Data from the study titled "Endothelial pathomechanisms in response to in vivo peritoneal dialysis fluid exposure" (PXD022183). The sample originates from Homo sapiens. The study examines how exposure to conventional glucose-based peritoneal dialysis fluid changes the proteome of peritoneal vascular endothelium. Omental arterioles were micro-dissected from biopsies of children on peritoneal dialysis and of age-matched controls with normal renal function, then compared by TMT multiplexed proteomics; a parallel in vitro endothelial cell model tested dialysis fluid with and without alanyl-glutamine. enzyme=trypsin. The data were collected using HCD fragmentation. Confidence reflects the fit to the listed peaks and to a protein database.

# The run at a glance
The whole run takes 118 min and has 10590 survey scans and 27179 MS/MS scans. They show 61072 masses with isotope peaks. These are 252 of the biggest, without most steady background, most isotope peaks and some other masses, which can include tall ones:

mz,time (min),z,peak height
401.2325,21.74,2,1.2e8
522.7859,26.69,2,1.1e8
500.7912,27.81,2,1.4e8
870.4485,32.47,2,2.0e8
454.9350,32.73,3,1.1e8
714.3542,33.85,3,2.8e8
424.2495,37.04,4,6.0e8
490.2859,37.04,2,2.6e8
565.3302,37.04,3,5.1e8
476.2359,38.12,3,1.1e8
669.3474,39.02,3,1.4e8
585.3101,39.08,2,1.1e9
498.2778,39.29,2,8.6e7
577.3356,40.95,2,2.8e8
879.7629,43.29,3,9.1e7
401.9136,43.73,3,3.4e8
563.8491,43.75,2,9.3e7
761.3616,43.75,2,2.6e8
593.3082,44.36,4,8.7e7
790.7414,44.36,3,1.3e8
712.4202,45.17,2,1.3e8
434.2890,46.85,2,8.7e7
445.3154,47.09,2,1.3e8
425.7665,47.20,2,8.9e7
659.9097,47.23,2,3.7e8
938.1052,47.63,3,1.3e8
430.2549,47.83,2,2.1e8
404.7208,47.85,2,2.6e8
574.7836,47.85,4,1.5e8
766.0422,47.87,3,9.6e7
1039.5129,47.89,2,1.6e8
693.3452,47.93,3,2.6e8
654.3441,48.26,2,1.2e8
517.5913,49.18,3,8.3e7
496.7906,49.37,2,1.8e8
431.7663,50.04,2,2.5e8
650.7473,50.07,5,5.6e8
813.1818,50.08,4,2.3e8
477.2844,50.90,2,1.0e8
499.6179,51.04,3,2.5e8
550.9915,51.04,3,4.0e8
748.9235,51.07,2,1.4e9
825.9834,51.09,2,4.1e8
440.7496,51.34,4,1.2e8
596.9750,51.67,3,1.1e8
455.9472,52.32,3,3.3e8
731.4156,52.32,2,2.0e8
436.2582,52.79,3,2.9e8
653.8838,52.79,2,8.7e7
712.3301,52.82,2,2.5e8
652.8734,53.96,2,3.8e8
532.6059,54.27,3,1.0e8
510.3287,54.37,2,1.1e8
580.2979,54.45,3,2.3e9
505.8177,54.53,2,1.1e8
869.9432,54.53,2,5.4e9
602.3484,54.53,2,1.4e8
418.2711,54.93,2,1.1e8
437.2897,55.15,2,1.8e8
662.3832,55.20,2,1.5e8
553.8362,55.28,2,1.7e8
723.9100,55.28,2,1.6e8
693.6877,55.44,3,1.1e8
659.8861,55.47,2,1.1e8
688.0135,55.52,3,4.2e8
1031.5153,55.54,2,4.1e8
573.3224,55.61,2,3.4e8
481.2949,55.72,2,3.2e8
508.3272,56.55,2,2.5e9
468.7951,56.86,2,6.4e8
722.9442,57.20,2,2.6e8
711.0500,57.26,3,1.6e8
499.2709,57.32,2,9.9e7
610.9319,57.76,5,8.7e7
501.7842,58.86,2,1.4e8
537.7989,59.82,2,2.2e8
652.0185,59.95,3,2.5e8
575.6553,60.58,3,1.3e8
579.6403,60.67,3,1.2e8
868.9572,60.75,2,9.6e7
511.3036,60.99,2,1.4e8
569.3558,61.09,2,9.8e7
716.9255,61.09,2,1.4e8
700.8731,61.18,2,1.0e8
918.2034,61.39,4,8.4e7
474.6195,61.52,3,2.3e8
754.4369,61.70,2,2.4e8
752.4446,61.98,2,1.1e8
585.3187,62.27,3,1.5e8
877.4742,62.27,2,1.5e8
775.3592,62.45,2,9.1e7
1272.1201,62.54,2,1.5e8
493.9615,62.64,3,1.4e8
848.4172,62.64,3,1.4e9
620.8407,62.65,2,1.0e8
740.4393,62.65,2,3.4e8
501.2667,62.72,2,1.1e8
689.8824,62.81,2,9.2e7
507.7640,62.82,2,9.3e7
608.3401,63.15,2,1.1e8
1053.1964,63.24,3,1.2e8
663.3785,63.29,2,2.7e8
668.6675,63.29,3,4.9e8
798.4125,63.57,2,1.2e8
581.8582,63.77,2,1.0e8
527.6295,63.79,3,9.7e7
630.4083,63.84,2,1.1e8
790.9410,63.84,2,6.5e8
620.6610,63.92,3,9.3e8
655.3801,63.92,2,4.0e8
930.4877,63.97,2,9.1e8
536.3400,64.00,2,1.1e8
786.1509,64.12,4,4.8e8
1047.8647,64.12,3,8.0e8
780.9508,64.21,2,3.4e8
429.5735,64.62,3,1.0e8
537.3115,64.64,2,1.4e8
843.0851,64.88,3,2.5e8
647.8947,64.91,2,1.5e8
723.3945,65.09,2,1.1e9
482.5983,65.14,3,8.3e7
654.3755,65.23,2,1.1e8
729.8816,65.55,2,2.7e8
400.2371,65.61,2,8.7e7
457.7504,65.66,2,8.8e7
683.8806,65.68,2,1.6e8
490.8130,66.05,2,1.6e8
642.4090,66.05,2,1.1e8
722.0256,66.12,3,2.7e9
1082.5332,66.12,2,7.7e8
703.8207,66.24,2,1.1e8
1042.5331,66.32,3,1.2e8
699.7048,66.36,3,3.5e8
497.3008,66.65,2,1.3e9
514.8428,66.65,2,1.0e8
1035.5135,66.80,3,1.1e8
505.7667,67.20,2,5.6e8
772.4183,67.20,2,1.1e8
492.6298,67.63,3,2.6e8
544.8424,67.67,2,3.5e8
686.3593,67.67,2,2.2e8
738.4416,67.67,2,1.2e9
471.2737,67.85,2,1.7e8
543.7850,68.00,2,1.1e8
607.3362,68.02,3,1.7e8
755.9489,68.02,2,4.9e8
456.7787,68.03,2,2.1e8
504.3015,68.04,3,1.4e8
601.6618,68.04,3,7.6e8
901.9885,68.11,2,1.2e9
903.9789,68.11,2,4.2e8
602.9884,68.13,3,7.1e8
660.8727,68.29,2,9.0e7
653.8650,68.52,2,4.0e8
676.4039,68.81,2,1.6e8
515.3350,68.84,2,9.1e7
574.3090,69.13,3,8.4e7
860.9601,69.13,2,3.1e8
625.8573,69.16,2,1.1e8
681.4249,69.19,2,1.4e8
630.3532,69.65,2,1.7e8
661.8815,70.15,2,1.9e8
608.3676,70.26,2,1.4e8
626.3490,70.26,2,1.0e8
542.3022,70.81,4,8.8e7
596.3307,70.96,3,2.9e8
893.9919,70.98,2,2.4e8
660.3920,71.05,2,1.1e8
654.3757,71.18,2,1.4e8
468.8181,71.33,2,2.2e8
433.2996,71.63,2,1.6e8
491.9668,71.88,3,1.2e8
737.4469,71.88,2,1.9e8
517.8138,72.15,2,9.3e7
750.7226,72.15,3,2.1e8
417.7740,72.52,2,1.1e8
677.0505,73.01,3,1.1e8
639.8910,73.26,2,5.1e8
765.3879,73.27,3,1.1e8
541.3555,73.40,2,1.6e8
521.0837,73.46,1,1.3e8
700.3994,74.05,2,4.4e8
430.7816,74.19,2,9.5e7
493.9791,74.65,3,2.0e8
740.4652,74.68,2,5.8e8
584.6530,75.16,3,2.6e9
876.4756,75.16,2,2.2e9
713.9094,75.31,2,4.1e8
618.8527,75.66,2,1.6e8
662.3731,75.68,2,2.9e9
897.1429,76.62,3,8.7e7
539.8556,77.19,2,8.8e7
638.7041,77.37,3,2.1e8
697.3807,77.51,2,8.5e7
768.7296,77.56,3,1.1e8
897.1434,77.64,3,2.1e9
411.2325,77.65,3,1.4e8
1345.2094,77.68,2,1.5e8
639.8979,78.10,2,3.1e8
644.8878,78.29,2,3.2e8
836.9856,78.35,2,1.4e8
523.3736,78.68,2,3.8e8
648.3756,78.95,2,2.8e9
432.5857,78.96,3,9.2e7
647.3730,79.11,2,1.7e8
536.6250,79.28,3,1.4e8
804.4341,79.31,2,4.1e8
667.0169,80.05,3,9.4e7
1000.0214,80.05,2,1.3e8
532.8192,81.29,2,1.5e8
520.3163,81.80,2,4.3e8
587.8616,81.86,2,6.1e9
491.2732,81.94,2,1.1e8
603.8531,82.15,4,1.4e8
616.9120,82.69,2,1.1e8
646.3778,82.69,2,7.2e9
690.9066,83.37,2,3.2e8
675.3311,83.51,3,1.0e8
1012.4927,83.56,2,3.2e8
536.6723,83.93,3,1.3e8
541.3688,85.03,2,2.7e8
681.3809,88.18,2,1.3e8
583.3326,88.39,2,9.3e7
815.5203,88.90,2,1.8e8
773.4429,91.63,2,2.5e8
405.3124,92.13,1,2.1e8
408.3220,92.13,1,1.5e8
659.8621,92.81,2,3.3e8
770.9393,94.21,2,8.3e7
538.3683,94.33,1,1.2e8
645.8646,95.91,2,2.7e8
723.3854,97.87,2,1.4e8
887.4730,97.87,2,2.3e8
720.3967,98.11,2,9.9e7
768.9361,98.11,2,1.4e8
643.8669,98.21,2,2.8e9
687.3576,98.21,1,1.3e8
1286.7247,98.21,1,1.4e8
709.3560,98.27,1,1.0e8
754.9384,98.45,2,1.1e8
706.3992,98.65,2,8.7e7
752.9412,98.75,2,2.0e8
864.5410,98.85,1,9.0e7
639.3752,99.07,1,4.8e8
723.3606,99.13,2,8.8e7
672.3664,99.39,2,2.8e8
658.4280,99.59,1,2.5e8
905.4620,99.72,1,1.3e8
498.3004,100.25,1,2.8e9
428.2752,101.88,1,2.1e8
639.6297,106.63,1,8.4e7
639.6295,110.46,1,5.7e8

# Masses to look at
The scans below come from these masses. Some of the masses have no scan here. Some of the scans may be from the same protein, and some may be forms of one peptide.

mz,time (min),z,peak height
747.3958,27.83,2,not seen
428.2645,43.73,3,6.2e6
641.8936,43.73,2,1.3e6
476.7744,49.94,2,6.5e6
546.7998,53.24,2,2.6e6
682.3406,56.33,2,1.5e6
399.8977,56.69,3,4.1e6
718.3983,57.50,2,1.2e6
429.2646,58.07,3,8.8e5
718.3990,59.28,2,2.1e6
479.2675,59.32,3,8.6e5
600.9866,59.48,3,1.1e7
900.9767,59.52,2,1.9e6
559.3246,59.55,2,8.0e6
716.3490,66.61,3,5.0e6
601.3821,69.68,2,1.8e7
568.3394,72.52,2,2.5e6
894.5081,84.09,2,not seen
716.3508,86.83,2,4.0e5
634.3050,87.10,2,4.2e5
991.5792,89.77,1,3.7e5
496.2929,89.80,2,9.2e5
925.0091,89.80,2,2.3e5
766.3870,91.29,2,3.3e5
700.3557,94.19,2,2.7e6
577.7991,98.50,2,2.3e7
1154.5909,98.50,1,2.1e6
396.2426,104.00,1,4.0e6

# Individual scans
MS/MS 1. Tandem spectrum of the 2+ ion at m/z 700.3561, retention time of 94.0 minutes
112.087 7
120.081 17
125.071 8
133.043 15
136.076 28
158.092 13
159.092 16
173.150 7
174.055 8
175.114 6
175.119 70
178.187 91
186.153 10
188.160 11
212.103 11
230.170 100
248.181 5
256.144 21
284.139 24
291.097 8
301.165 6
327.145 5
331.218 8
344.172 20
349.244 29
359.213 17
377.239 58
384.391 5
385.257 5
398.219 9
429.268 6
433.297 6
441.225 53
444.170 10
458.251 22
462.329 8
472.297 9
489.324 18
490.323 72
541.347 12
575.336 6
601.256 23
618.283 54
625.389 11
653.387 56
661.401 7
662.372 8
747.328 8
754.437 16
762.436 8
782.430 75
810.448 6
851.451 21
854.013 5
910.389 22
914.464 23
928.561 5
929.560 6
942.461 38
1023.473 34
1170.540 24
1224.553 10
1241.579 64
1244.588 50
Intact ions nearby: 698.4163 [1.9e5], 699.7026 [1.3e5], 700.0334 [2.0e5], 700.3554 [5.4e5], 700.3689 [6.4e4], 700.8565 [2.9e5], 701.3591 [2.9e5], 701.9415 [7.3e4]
Fragment matches: [(175.119, "y1"), (458.251, "y3"), (618.283, "y4"), (747.328, "y5"), (910.389, "y6"), (1023.473, "y7"), (377.239, "b1"), (490.323, "b2"), (653.387, "b3"), (782.430, "b4"), (942.461, "b5"), (158.092, "y1-NH3"), (344.172, "y2-NH3"), (441.225, "y3-NH3"), (601.256, "y4-NH3"), (349.244, "a1"), (462.329, "a2"), (625.389, "a3"), (754.437, "a4"), (914.464, "a5"), (256.144, "PW-CO internal"), (284.139, "PW internal"), (444.170, "C[+57.0215]PW internal"), (112.087, "immonium R-NH3"), (120.081, "immonium F"), (133.043, "immonium C(cam)"), (136.076, "immonium Y"), (159.092, "immonium W"), (230.170, "whole tag")]
Best match: [+229.1629]-FLYEC[+57.0215]PWR, 0.99
Source protein: Pyruvate carboxylase, mitochondrial (PC, P11498)

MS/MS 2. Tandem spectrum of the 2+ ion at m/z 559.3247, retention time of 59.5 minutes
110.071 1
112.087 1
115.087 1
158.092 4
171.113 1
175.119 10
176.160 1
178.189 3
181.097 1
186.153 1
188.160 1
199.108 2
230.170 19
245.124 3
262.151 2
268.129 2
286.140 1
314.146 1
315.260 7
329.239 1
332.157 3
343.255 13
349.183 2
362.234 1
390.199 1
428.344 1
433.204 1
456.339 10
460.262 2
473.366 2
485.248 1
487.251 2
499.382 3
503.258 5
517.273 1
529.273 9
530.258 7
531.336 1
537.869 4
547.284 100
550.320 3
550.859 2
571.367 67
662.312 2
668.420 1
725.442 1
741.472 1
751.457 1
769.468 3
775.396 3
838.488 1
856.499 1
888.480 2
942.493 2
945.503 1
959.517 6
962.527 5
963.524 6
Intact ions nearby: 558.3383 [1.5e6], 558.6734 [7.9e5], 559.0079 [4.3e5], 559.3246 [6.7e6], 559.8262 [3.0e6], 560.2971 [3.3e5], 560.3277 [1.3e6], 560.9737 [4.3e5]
Fragment matches: [(175.119, "y1"), (262.151, "y2"), (349.183, "y3"), (547.284, "y5"), (662.312, "y6"), (775.396, "y7"), (343.255, "b1"), (456.339, "b2"), (571.367, "b3"), (668.420, "b4"), (769.468, "b5"), (856.499, "b6"), (158.092, "y1-NH3"), (245.124, "y2-NH3"), (332.157, "y3-NH3"), (433.204, "y4-NH3"), (529.273, "y5-H2O"), (530.258, "y5-NH3"), (751.457, "b5-H2O"), (838.488, "b6-H2O"), (315.260, "a1"), (428.344, "a2"), (741.472, "a5"), (550.320, "precursor-H2O++"), (171.113, "PT-CO internal"), (181.097, "PT-H2O internal"), (199.108, "PT internal"), (268.129, "PTS-H2O internal"), (286.140, "PTS internal"), (112.087, "immonium R-NH3"), (230.170, "whole tag")]
Best match: [+229.1629]-LLDPTSSR, 0.99
Source protein: Mannosyl-oligosaccharide glucosidase (MOGS, Q13724)

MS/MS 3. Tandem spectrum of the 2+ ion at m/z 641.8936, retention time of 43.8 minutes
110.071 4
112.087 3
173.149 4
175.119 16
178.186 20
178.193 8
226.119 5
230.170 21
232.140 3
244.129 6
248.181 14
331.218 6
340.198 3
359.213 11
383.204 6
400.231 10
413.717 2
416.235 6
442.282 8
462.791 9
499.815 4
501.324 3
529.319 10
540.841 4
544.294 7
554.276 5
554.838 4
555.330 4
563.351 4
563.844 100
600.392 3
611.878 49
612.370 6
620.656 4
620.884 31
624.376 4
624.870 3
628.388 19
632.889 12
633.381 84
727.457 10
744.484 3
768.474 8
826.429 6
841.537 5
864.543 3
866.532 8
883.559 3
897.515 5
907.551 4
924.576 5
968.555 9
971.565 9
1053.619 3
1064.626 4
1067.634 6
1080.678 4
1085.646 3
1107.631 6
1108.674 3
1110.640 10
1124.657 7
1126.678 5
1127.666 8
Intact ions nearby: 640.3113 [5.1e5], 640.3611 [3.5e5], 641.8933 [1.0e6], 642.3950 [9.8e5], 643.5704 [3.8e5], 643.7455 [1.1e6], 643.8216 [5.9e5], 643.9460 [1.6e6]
Fragment matches: [(175.119, "y1"), (400.231, "y3"), (924.576, "y8"), (462.791, "y8++"), (359.213, "b1"), (416.235, "b2"), (529.319, "b3"), (628.388, "b4"), (727.457, "b5"), (883.559, "b6"), (442.282, "b6++"), (1108.674, "b8"), (554.838, "b8++"), (383.204, "y3-NH3"), (907.551, "y8-NH3"), (866.532, "b6-NH3"), (331.218, "a1"), (501.324, "a3"), (600.392, "a4"), (1080.678, "a8"), (632.889, "precursor-H2O++"), (633.381, "precursor-NH3++"), (112.087, "immonium R-NH3"), (230.170, "whole tag")]
Best match: [+229.1629]-EGLVVRPQR, 0.99
Source protein: Small ribosomal subunit protein mS26 (MRPS26, Q9BYN8)

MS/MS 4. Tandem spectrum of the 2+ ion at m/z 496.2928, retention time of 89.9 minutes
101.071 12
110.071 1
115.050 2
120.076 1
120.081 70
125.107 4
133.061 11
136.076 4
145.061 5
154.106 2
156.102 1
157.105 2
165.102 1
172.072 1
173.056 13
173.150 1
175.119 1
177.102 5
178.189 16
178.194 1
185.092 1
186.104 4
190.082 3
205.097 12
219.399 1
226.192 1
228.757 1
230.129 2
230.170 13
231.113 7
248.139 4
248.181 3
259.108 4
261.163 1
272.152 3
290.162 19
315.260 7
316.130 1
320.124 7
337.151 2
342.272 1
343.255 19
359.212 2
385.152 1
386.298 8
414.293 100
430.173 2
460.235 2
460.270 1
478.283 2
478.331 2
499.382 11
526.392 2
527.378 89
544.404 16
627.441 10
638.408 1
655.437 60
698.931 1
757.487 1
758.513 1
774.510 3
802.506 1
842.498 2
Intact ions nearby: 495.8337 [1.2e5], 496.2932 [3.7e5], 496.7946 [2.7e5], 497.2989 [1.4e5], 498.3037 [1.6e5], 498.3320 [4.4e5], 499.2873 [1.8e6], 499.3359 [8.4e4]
Fragment matches: [(133.061, "y1"), (190.082, "y2"), (337.151, "y3"), (343.255, "b1"), (414.293, "b2"), (527.378, "b3"), (655.437, "b4"), (802.506, "b5"), (115.050, "y1-H2O"), (172.072, "y2-H2O"), (173.056, "y2-NH3"), (320.124, "y3-NH3"), (638.408, "b4-NH3"), (842.498, "b6-NH3"), (315.260, "a1"), (386.298, "a2"), (499.382, "a3"), (627.441, "a4"), (774.510, "a5"), (177.102, "FG-CO internal"), (205.097, "FG internal"), (101.071, "immonium Q"), (120.081, "immonium F"), (230.170, "whole tag")]
Best match: [+229.1629]-LAIQFGN, 0.98
Source protein: Biglycan (BGN, P21810)

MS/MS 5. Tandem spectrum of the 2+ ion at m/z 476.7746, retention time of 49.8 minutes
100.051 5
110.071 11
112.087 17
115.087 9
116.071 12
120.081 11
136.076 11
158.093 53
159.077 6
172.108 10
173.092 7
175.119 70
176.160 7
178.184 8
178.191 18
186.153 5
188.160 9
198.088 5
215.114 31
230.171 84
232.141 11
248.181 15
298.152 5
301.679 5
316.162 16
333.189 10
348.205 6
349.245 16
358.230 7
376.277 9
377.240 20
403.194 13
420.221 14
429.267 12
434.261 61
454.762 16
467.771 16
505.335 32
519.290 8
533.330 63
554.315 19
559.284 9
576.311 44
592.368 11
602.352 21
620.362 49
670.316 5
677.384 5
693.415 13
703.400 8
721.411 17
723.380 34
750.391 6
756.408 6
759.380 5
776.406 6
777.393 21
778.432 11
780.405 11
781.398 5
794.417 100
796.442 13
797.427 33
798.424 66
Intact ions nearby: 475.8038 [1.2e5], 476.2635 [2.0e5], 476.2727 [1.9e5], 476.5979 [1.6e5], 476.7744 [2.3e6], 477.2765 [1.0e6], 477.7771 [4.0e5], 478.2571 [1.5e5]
Fragment matches: [(175.119, "y1"), (232.141, "y2"), (333.189, "y3"), (420.221, "y4"), (519.290, "y5"), (576.311, "y6"), (377.240, "b1"), (434.261, "b2"), (533.330, "b3"), (620.362, "b4"), (721.411, "b5"), (778.432, "b6"), (158.093, "y1-NH3"), (215.114, "y2-NH3"), (316.162, "y3-NH3"), (403.194, "y4-NH3"), (559.284, "y6-NH3"), (602.352, "b4-H2O"), (703.400, "b5-H2O"), (349.245, "a1"), (505.335, "a3"), (592.368, "a4"), (693.415, "a5"), (467.771, "precursor-H2O++"), (159.077, "TG internal"), (112.087, "immonium R-NH3"), (120.081, "immonium F"), (230.171, "whole tag")]
Best match: [+229.1629]-FGVSTGR, 0.99
Source protein: Neuroblast differentiation-associated protein AHNAK (AHNAK, Q09666)

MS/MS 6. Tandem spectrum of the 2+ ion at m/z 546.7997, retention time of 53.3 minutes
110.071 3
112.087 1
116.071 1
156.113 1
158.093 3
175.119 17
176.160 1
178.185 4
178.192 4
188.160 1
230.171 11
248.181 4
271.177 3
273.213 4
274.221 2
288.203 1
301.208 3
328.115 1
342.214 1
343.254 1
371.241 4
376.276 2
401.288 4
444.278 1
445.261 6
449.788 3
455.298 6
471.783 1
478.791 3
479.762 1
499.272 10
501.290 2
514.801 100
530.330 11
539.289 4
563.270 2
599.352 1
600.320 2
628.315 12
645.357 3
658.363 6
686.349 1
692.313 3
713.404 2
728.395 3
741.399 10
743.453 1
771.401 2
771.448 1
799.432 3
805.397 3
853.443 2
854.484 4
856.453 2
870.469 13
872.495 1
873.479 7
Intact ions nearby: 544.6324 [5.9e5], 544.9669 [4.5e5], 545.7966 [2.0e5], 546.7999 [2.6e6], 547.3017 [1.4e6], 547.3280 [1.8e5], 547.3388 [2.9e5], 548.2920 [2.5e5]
Fragment matches: [(175.119, "y1"), (288.203, "y2"), (401.288, "y3"), (530.330, "y4"), (645.357, "y5"), (301.208, "b1"), (563.270, "b3"), (692.313, "b4"), (805.397, "b5"), (158.093, "y1-NH3"), (271.177, "y2-NH3"), (728.395, "y6-CH4SO"), (499.272, "b3-CH4SO"), (628.315, "b4-CH4SO"), (741.399, "b5-CH4SO"), (854.484, "b6-CH4SO"), (273.213, "a1"), (514.801, "precursor-CH4SO++"), (112.087, "immonium R-NH3"), (230.171, "whole tag")]
Best match: [+229.1629]-AM[+15.9949]DELLR, 0.99
Source protein: Malonyl-CoA decarboxylase, mitochondrial (MLYCD, O95822) (or a close relative)

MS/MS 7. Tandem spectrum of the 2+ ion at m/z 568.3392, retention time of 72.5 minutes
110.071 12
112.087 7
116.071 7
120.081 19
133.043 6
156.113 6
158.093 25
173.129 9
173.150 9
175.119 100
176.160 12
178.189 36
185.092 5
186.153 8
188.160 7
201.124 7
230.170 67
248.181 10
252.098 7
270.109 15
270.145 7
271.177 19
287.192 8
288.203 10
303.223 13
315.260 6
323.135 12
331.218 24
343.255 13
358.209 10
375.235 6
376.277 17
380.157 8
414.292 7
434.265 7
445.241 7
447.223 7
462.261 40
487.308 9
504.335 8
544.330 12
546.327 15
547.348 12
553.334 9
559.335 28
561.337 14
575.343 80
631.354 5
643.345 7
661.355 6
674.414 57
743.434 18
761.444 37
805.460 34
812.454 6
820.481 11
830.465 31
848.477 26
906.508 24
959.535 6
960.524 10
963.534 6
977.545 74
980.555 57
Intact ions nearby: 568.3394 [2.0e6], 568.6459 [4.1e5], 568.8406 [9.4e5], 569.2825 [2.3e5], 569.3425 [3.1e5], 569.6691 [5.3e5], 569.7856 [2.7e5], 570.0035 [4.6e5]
Fragment matches: [(175.119, "y1"), (288.203, "y2"), (375.235, "y3"), (561.337, "y5"), (805.460, "y7"), (331.218, "b1"), (462.261, "b2"), (575.343, "b3"), (674.414, "b4"), (761.444, "b5"), (848.477, "b6"), (158.093, "y1-NH3"), (271.177, "y2-NH3"), (358.209, "y3-NH3"), (445.241, "y4-NH3"), (743.434, "b5-H2O"), (830.465, "b6-H2O"), (303.223, "a1"), (434.265, "a2"), (547.348, "a3"), (820.481, "a6"), (559.335, "precursor-H2O++"), (173.129, "SL-CO internal"), (201.124, "SL internal"), (112.087, "immonium R-NH3"), (230.170, "whole tag")]
Best match: [+229.1629]-TMLVSSLR, 0.99
Source protein: Pyruvate carboxylase, mitochondrial (PC, P11498)

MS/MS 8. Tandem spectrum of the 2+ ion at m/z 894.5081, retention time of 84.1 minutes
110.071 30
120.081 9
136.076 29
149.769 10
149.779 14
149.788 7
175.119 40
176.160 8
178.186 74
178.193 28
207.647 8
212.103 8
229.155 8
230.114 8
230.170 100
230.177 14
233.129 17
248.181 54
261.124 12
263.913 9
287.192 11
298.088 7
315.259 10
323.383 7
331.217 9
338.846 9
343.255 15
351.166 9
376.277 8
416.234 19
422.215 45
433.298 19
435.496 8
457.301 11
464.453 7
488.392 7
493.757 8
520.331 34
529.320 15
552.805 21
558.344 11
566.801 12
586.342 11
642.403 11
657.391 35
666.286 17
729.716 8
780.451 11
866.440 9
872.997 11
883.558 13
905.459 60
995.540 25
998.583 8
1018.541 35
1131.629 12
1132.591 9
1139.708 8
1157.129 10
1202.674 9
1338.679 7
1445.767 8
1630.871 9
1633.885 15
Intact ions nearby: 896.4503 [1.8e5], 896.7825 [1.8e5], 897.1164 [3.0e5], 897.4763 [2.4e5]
Fragment matches: [(376.277, "y1"), (433.298, "y2"), (520.331, "y3"), (657.391, "y4"), (883.558, "y6"), (998.583, "y7"), (1202.674, "y9"), (1445.767, "y11"), (343.255, "b1"), (457.301, "b2"), (586.342, "b3"), (905.459, "b6"), (1018.541, "b7"), (1131.629, "b8"), (315.259, "a1"), (558.344, "a3"), (110.071, "immonium H"), (120.081, "immonium F"), (230.170, "whole tag")]
Best match: [+229.1629]-INEGFDLLHSGK[+229.1629], 0.99
Source protein: All-trans-retinol dehydrogenase [NAD(+)] ADH1B (ADH1B, P00325) (or a close relative)

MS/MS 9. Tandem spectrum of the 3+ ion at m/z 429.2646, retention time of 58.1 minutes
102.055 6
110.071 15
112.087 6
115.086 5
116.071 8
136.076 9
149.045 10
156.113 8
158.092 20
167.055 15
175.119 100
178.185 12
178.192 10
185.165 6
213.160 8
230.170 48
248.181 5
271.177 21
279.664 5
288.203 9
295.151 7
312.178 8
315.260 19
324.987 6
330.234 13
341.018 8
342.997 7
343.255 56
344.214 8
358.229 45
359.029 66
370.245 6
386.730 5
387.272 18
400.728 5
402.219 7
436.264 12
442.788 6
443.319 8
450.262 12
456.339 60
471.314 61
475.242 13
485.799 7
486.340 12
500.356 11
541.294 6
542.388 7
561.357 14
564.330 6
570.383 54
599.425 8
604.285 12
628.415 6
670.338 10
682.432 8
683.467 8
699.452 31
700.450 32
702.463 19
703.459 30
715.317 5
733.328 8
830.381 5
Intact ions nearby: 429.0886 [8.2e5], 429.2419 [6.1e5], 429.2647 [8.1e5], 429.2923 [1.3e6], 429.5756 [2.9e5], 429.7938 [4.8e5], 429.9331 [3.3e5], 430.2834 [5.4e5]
Fragment matches: [(175.119, "y1"), (288.203, "y2"), (387.272, "y3"), (486.340, "y4"), (599.425, "y5"), (442.788, "y7++"), (402.219, "b2"), (279.664, "b3++"), (400.728, "b5++"), (450.262, "b6++"), (158.092, "y1-NH3"), (271.177, "y2-NH3"), (370.245, "y3-NH3"), (541.294, "b3-NH3"), (670.338, "b4-NH3"), (102.055, "immonium E"), (112.087, "immonium R-NH3"), (230.170, "whole tag")]
Best match: [+229.1629]-GDRELVVLR, 0.99
Source protein: Ankyrin-1 (ANK1, P16157)

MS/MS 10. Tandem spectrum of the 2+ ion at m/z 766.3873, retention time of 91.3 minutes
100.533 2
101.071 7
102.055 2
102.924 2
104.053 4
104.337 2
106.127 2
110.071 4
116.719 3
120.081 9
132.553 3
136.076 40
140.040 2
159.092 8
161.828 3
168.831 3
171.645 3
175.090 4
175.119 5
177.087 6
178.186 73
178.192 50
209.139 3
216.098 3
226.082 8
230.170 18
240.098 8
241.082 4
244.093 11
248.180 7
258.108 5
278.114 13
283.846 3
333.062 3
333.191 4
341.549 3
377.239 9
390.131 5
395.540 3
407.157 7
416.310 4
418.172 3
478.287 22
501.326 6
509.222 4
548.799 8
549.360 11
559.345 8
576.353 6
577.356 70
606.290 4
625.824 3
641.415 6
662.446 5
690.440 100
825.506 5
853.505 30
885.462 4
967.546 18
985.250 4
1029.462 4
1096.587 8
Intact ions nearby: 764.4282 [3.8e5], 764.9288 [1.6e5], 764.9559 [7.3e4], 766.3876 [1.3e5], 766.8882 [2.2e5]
Fragment matches: [(177.087, "y2"), (377.239, "b1"), (478.287, "b2"), (577.356, "b3"), (690.440, "b4"), (853.505, "b5"), (967.546, "b6"), (1096.587, "b7"), (418.172, "y4-H2O"), (559.345, "b3-H2O"), (549.360, "a3"), (662.446, "a4"), (825.506, "a5"), (216.098, "NE-CO internal"), (226.082, "NE-H2O internal"), (240.098, "EQ-H2O internal"), (244.093, "NE internal"), (258.108, "EQ internal"), (278.114, "YN internal"), (407.157, "YNE internal"), (101.071, "immonium Q"), (102.055, "immonium E"), (104.053, "immonium M"), (120.081, "immonium F"), (136.076, "immonium Y"), (230.170, "whole tag")]
Best match: [+229.1629]-FTVIYNEQMAS, 0.99
Source protein: Thiol S-methyltransferase TMT1A (TMT1A, Q9H8H3)

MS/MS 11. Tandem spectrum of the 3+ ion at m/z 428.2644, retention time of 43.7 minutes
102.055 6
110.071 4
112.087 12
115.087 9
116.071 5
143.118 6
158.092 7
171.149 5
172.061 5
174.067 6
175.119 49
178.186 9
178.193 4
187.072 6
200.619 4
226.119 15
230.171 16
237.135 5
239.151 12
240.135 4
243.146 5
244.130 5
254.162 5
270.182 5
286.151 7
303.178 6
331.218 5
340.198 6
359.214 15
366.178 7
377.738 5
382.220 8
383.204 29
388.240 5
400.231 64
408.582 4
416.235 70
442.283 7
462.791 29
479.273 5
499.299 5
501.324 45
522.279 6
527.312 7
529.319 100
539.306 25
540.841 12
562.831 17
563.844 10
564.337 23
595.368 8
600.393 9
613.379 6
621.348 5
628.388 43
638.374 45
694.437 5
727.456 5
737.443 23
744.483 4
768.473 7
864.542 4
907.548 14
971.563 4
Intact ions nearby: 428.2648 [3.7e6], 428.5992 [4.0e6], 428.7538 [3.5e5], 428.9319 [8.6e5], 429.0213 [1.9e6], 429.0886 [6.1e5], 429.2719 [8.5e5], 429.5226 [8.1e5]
The same neutral mass as scan 3, at another charge and at about the same time. Shared peaks include scan 3's b2, b3, b4, b5, b6++, y1, y3 and y8++.
Fragment matches: [(175.119, "y1"), (303.178, "y2"), (400.231, "y3"), (200.619, "y3++"), (377.738, "y6++"), (462.791, "y8++"), (359.214, "b1"), (416.235, "b2"), (529.319, "b3"), (628.388, "b4"), (727.456, "b5"), (442.283, "b6++"), (158.092, "y1-NH3"), (286.151, "y2-NH3"), (382.220, "y3-H2O"), (383.204, "y3-NH3"), (539.306, "y4-NH3"), (638.374, "y5-NH3"), (737.443, "y6-NH3"), (907.548, "y8-NH3"), (331.218, "a1"), (388.240, "a2"), (501.324, "a3"), (600.393, "a4"), (226.119, "PQ internal"), (254.162, "RP internal"), (270.182, "GLV internal"), (102.055, "immonium E"), (112.087, "immonium R-NH3"), (230.171, "whole tag")]
Best match: [+229.1629]-EGLVVRPQR, 0.99
Source protein: Small ribosomal subunit protein mS26 (MRPS26, Q9BYN8)

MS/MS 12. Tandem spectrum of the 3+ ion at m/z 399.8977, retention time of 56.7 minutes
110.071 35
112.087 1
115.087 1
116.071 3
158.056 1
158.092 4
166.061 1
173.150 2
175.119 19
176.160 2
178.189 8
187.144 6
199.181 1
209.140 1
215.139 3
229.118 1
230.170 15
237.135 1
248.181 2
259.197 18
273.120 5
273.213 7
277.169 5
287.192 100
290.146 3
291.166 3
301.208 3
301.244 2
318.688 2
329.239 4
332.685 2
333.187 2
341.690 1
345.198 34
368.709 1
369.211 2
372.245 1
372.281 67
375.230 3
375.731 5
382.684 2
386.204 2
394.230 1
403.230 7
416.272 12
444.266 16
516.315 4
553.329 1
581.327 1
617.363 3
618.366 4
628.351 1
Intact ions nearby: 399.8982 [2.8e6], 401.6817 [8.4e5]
Fragment matches: [(175.119, "y1"), (290.146, "y2"), (403.230, "y3"), (516.315, "y4"), (617.363, "y5"), (345.198, "b1"), (444.266, "b2"), (581.327, "b3"), (291.166, "b3++"), (341.690, "b4++"), (158.092, "y1-NH3"), (273.120, "y2-NH3"), (386.204, "y3-NH3"), (368.709, "y6-H2O++"), (332.685, "b4-H2O++"), (416.272, "a2"), (553.329, "a3"), (110.071, "immonium H"), (112.087, "immonium R-NH3"), (230.170, "whole tag")]
Best match: [+229.1629]-DVHTLLDR, 0.99
Source protein: Exosome complex component RRP41 (EXOSC4, Q9NPD3)

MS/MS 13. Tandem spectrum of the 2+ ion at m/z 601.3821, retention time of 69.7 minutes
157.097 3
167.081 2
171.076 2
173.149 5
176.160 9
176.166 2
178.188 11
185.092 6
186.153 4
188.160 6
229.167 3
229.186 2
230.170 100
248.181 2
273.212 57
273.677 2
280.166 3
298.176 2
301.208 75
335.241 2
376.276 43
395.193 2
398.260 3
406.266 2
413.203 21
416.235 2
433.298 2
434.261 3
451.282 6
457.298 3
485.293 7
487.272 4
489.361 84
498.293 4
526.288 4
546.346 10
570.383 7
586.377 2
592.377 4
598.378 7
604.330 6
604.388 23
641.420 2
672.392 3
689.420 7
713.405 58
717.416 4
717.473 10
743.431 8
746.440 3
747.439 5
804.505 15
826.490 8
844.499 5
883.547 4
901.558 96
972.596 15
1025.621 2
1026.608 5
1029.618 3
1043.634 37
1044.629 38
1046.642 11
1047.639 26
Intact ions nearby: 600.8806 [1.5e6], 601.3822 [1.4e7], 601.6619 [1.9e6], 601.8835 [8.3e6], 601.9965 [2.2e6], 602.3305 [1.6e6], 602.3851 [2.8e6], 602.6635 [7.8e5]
Fragment matches: [(376.276, "y1"), (489.361, "y2"), (604.388, "y3"), (717.473, "y4"), (804.505, "y5"), (901.558, "y6"), (451.282, "y6++"), (301.208, "b1"), (398.260, "b2"), (485.293, "b3"), (598.378, "b4"), (713.405, "b5"), (826.490, "b6"), (586.377, "y3-H2O"), (883.547, "y6-H2O"), (273.212, "a1"), (457.298, "a3"), (570.383, "a4"), (592.377, "precursor-H2O++"), (157.097, "PS-CO internal"), (167.081, "PS-H2O internal"), (185.092, "PS internal"), (280.166, "PSL-H2O internal"), (298.176, "PSL internal"), (413.203, "PSLD internal"), (526.288, "PSLDI internal"), (230.170, "whole tag")]
Best match: [+229.1629]-APSLDIK[+229.1629], 0.99
Source protein: Neuroblast differentiation-associated protein AHNAK (AHNAK, Q09666)

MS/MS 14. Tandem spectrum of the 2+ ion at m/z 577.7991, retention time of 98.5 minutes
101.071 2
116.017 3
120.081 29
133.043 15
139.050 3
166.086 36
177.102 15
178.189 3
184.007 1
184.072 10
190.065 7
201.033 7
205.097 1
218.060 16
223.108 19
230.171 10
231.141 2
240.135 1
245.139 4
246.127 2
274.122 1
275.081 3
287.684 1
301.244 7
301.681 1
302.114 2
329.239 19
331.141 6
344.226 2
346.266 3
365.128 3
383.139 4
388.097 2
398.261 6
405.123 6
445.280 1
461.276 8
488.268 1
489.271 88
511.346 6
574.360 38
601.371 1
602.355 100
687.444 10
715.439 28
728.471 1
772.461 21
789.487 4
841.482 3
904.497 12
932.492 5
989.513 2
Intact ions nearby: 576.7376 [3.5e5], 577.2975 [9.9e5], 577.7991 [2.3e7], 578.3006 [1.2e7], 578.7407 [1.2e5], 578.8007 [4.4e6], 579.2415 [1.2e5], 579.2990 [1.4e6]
Fragment matches: [(166.086, "y1"), (223.108, "y2"), (383.139, "y3"), (329.239, "b1"), (489.271, "b2"), (602.355, "b3"), (715.439, "b4"), (772.461, "b5"), (932.492, "b6"), (989.513, "b7"), (205.097, "y2-H2O"), (365.128, "y3-H2O"), (301.244, "a1"), (461.276, "a2"), (574.360, "a3"), (687.444, "a4"), (904.497, "a6"), (190.065, "GC[+57.0215]-CO internal"), (218.060, "GC[+57.0215] internal"), (246.127, "C[+57.0215]L-CO internal"), (274.122, "C[+57.0215]L internal"), (275.081, "GC[+57.0215]G internal"), (120.081, "immonium F"), (133.043, "immonium C(cam)"), (230.171, "whole tag")]
Best match: [+229.1629]-VC[+57.0215]LIGC[+57.0215]GF, 0.95
Source protein: All-trans-retinol dehydrogenase [NAD(+)] ADH1B (ADH1B, P00325) (or a close relative)

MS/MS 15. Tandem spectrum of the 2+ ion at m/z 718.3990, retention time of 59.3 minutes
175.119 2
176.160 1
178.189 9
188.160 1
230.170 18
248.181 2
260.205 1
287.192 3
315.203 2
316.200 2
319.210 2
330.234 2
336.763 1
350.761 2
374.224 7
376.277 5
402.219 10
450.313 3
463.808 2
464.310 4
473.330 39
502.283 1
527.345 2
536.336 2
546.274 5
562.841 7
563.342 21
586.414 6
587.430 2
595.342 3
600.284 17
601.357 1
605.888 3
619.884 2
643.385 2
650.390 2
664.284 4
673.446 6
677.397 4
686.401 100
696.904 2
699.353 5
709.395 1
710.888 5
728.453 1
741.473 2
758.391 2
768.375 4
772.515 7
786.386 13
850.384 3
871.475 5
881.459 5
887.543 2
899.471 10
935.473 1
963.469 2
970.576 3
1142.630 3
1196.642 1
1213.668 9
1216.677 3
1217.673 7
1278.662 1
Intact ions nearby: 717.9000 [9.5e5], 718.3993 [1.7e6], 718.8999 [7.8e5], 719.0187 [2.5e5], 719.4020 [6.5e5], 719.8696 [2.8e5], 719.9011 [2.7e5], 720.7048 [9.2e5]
Fragment matches: [(376.277, "y1"), (473.330, "y2"), (586.414, "y3"), (673.446, "y4"), (772.515, "y5"), (887.543, "y6"), (287.192, "b1"), (402.219, "b2"), (664.284, "b4"), (850.384, "b6"), (963.469, "b7"), (970.576, "y7-CH4SO"), (600.284, "b4-CH4SO"), (699.353, "b5-CH4SO"), (786.386, "b6-CH4SO"), (899.471, "b7-CH4SO"), (374.224, "a2"), (935.473, "a7"), (686.401, "precursor-CH4SO++"), (709.395, "precursor-H2O++"), (230.170, "whole tag")]
Best match: [+229.1629]-GDM[+15.9949]DVSLPK[+229.1629], 0.99
Source protein: Neuroblast differentiation-associated protein AHNAK (AHNAK, Q09666)

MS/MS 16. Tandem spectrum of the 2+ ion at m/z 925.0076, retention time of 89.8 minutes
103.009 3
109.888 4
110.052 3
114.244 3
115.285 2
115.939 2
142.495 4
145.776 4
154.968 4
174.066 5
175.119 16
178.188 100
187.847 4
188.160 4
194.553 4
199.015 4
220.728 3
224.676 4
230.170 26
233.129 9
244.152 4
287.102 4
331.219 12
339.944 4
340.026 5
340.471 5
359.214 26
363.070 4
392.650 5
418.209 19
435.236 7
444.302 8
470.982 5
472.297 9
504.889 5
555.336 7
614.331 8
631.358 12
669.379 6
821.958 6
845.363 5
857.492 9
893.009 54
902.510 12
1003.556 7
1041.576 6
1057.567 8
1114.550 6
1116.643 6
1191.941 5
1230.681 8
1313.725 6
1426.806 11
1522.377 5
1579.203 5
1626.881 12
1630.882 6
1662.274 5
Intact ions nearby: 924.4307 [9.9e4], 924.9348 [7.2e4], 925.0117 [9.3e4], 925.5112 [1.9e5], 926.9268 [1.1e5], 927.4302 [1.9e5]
Fragment matches: [(175.119, "y1"), (435.236, "y3"), (631.358, "y5"), (902.510, "y8"), (1003.556, "y9"), (1116.643, "y10"), (1230.681, "y11"), (359.214, "b1"), (472.297, "b2"), (418.209, "y3-NH3"), (614.331, "y5-NH3"), (1313.725, "y12-CH4SO"), (1426.806, "y13-CH4SO"), (555.336, "b3-CH4SO"), (669.379, "b4-CH4SO"), (1041.576, "b8-CH4SO"), (331.219, "a1"), (444.302, "a2"), (893.009, "precursor-CH4SO++"), (230.170, "whole tag")]
Best match: [+229.1629]-ELM[+15.9949]NLTGTIPVPYR, 0.99
Source protein: Tumor susceptibility gene 101 protein (TSG101, Q99816)

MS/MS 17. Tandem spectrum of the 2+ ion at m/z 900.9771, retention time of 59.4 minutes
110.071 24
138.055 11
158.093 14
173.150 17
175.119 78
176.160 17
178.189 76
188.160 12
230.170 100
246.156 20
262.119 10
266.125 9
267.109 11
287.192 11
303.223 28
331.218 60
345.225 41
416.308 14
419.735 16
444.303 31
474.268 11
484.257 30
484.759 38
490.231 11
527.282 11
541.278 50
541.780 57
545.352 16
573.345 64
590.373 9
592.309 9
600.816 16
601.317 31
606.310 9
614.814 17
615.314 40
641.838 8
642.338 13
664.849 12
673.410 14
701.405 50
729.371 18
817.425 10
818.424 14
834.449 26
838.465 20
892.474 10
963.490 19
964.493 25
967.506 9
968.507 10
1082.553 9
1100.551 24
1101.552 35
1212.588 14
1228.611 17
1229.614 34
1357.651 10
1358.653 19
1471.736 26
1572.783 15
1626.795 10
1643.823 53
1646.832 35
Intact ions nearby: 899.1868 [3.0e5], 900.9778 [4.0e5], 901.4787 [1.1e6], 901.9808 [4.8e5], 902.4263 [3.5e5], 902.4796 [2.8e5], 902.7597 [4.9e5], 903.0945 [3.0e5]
Fragment matches: [(175.119, "y1"), (246.156, "y2"), (345.225, "y3"), (474.268, "y4"), (834.449, "y7"), (963.490, "y8"), (1100.551, "y9"), (1357.651, "y11"), (331.218, "b1"), (444.303, "b2"), (573.345, "b3"), (701.405, "b4"), (838.465, "b5"), (967.506, "b6"), (484.257, "b6++"), (541.278, "b7++"), (1228.611, "b8"), (614.814, "b8++"), (158.093, "y1-NH3"), (817.425, "y7-NH3"), (303.223, "a1"), (416.308, "a2"), (545.352, "a3"), (673.410, "a4"), (262.119, "NF internal"), (266.125, "QH internal"), (267.109, "HE internal"), (490.231, "ENFV internal"), (110.071, "immonium H"), (230.170, "whole tag"), (541.780, "b7++ isotope"), (968.507, "b6 isotope")]
Best match: [+229.1629]-TLEQHENFVEVAR, 0.99
Source protein: Ankyrin-1 (ANK1, P16157)

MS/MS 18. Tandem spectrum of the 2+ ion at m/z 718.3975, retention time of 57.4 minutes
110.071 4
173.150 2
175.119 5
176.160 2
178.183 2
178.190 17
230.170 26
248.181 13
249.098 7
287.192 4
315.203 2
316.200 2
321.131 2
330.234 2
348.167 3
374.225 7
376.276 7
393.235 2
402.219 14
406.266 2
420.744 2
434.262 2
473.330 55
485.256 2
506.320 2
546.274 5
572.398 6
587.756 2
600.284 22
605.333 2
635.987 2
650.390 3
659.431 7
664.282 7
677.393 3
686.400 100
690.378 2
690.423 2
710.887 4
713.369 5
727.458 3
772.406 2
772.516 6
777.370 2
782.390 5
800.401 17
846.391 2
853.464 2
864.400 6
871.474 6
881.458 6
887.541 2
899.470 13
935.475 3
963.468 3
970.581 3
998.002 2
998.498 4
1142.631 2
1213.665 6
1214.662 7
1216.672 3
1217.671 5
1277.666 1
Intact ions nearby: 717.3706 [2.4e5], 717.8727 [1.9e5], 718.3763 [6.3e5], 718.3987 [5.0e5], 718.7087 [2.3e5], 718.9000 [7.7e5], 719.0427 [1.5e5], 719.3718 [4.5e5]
Fragment matches: [(376.276, "y1"), (473.330, "y2"), (572.398, "y3"), (659.431, "y4"), (772.516, "y5"), (887.541, "y6"), (287.192, "b1"), (402.219, "b2"), (664.282, "b4"), (777.370, "b5"), (864.400, "b6"), (963.468, "b7"), (970.581, "y7-CH4SO"), (485.256, "b3-CH4SO"), (600.284, "b4-CH4SO"), (713.369, "b5-CH4SO"), (800.401, "b6-CH4SO"), (846.391, "b6-H2O"), (899.470, "b7-CH4SO"), (374.225, "a2"), (935.475, "a7"), (686.400, "precursor-CH4SO++"), (230.170, "whole tag")]
Best match: [+229.1629]-GDM[+15.9949]DISVPK[+229.1629], 0.99
Source protein: Neuroblast differentiation-associated protein AHNAK (AHNAK, Q09666)

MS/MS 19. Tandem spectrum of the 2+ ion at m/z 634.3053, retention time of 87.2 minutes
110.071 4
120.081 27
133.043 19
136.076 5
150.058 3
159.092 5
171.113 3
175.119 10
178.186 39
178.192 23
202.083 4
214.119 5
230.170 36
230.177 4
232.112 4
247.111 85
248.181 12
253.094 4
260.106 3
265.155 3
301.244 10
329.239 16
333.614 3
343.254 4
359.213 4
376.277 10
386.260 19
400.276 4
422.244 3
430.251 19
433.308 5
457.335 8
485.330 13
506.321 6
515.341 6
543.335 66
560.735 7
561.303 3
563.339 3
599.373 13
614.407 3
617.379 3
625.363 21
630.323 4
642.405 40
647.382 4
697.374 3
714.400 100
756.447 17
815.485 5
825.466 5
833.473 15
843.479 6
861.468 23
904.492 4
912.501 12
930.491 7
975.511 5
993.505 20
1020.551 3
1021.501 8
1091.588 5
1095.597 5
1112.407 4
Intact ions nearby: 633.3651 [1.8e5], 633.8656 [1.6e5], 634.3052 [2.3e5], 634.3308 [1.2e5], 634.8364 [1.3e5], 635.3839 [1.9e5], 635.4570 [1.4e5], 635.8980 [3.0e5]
Fragment matches: [(150.058, "y1"), (247.111, "y2"), (329.239, "b1"), (386.260, "b2"), (485.330, "b3"), (599.373, "b4"), (714.400, "b5"), (861.468, "b6"), (1021.501, "b7"), (697.374, "b5-NH3"), (301.244, "a1"), (457.335, "a3"), (833.473, "a6"), (993.505, "a7"), (120.081, "immonium F"), (133.043, "immonium C(cam)"), (230.170, "whole tag")]
Best match: [+229.1629]-VGVNDFC[+57.0215]PM, 0.99
Source protein: Biglycan (BGN, P21810)

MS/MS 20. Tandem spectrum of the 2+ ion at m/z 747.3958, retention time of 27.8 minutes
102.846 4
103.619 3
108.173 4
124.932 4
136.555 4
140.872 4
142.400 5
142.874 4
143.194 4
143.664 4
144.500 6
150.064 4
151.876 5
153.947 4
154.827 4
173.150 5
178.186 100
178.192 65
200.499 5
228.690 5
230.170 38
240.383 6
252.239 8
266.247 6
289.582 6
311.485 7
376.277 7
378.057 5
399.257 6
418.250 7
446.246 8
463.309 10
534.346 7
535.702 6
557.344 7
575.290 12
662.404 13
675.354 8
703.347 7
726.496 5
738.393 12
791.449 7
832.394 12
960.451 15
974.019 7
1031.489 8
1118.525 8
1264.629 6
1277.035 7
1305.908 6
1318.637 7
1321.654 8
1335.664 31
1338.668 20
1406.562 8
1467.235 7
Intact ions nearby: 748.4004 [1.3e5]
Fragment matches: [(376.277, "y1"), (463.309, "y2"), (534.346, "y3"), (662.404, "y4"), (791.449, "y5"), (446.246, "b2"), (575.290, "b3"), (703.347, "b4"), (832.394, "b5"), (960.451, "b6"), (1031.489, "b7"), (1118.525, "b8"), (418.250, "a2"), (675.354, "a4"), (738.393, "precursor-H2O++"), (230.170, "whole tag")]
Best match: [+229.1629]-SEEQEQASK[+229.1629], 0.99
Source protein: Ankyrin-1 (ANK1, P16157)

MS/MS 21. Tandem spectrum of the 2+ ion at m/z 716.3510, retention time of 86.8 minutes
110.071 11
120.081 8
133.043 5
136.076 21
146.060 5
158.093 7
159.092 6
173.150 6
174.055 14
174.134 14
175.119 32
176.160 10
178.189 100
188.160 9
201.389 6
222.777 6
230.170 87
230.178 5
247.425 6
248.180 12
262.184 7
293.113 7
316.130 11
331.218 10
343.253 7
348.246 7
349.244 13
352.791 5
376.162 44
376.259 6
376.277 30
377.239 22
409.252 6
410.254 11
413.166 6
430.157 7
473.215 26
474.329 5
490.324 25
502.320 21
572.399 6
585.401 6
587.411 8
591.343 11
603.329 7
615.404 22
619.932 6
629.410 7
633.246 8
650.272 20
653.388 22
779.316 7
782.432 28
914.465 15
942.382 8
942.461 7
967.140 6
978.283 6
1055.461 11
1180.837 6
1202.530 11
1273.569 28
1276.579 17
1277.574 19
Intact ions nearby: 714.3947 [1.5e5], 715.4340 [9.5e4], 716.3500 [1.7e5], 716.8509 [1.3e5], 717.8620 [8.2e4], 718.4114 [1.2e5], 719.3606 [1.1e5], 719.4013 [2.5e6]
Compared with scan 1, this peptide measures about 31.99 Da heavier. The peaks in common include that scan's b1, b2, b3, b4, b5 and y1. Shifted by that mass: that scan's y4 to 650.272, y5 to 779.316, y6 to 942.382, y7 to 1055.461.
Fragment matches: [(175.119, "y1"), (650.272, "y4"), (779.316, "y5"), (942.382, "y6"), (1055.461, "y7"), (377.239, "b1"), (490.324, "b2"), (653.388, "b3"), (782.432, "b4"), (942.461, "b5"), (158.093, "y1-NH3"), (376.162, "y2-NH3"), (473.215, "y3-NH3"), (633.246, "y4-NH3"), (349.244, "a1"), (914.465, "a5"), (120.081, "immonium F"), (133.043, "immonium C(cam)"), (136.076, "immonium Y"), (159.092, "immonium W"), (230.170, "whole tag")]
Best match: [+229.1629]-FLYEC[+57.0215]PW[+31.9898]R, 0.90
Source protein: Pyruvate carboxylase, mitochondrial (PC, P11498)

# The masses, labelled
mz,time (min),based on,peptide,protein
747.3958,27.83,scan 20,[+229.1629]-SEEQEQASK[+229.1629],ANK1
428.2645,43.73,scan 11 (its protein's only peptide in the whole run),[+229.1629]-EGLVVRPQR,MRPS26 (rests on one peptide)
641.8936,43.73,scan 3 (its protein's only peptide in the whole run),[+229.1629]-EGLVVRPQR,MRPS26 (rests on one peptide)
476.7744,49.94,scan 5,[+229.1629]-FGVSTGR,AHNAK
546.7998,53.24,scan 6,[+229.1629]-AM[+15.9949]DELLR,MLYCD (or a close relative)
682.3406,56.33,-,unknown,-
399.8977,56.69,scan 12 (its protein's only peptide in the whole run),[+229.1629]-DVHTLLDR,EXOSC4 (rests on one peptide)
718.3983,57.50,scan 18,[+229.1629]-GDM[+15.9949]DISVPK[+229.1629],AHNAK
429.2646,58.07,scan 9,[+229.1629]-GDRELVVLR,ANK1
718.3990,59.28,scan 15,[+229.1629]-GDM[+15.9949]DVSLPK[+229.1629],AHNAK
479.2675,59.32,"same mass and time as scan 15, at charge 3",[+229.1629]-GDM[+15.9949]DVSLPK[+229.1629],AHNAK
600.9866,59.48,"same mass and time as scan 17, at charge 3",[+229.1629]-TLEQHENFVEVAR,ANK1
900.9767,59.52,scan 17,[+229.1629]-TLEQHENFVEVAR,ANK1
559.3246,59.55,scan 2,[+229.1629]-LLDPTSSR,MOGS
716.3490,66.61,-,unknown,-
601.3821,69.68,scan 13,[+229.1629]-APSLDIK[+229.1629],AHNAK
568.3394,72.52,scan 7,[+229.1629]-TMLVSSLR,PC
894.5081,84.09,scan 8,[+229.1629]-INEGFDLLHSGK[+229.1629],ADH1B (or a close relative)
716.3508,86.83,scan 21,[+229.1629]-FLYEC[+57.0215]PW[+31.9898]R,PC
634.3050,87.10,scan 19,[+229.1629]-VGVNDFC[+57.0215]PM,BGN
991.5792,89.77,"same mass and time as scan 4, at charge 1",[+229.1629]-LAIQFGN,BGN
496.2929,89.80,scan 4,[+229.1629]-LAIQFGN,BGN
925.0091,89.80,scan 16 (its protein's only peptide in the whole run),[+229.1629]-ELM[+15.9949]NLTGTIPVPYR,TSG101 (rests on one peptide)
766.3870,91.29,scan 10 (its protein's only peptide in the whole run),[+229.1629]-FTVIYNEQMAS,TMT1A (rests on one peptide)
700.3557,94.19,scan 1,[+229.1629]-FLYEC[+57.0215]PWR,PC
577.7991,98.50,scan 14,[+229.1629]-VC[+57.0215]LIGC[+57.0215]GF,ADH1B (or a close relative)
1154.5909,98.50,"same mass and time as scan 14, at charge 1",[+229.1629]-VC[+57.0215]LIGC[+57.0215]GF,ADH1B (or a close relative)
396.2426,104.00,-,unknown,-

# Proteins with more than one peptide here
- Scans 1, 7 and 21: 2 peptides of Pyruvate carboxylase, mitochondrial (PC, P11498). These scans cover residues 618-625 and 753-760 of its 1178 residues.
- Scans 4 and 19: 2 peptides of Biglycan (BGN, P21810). These scans cover residues 315-323 and 359-365 of its 368 residues.
- Scans 5, 13, 15 and 18: 4 peptides of Neuroblast differentiation-associated protein AHNAK (AHNAK, Q09666). These scans cover residues 314-320, 3107-3115, 3324-3330 and 4535-4543 of its 5890 residues.
- Scans 8 and 14: 2 peptides of All-trans-retinol dehydrogenase [NAD(+)] ADH1B (ADH1B, P00325). These scans cover residues 170-177 and 356-367 of its 375 residues. Each could also come from a close relative.
- Scans 9, 17 and 20: 3 peptides of Ankyrin-1 (ANK1, P16157). These scans cover residues 874-882, 1002-1010 and 1269-1281 of its 1881 residues.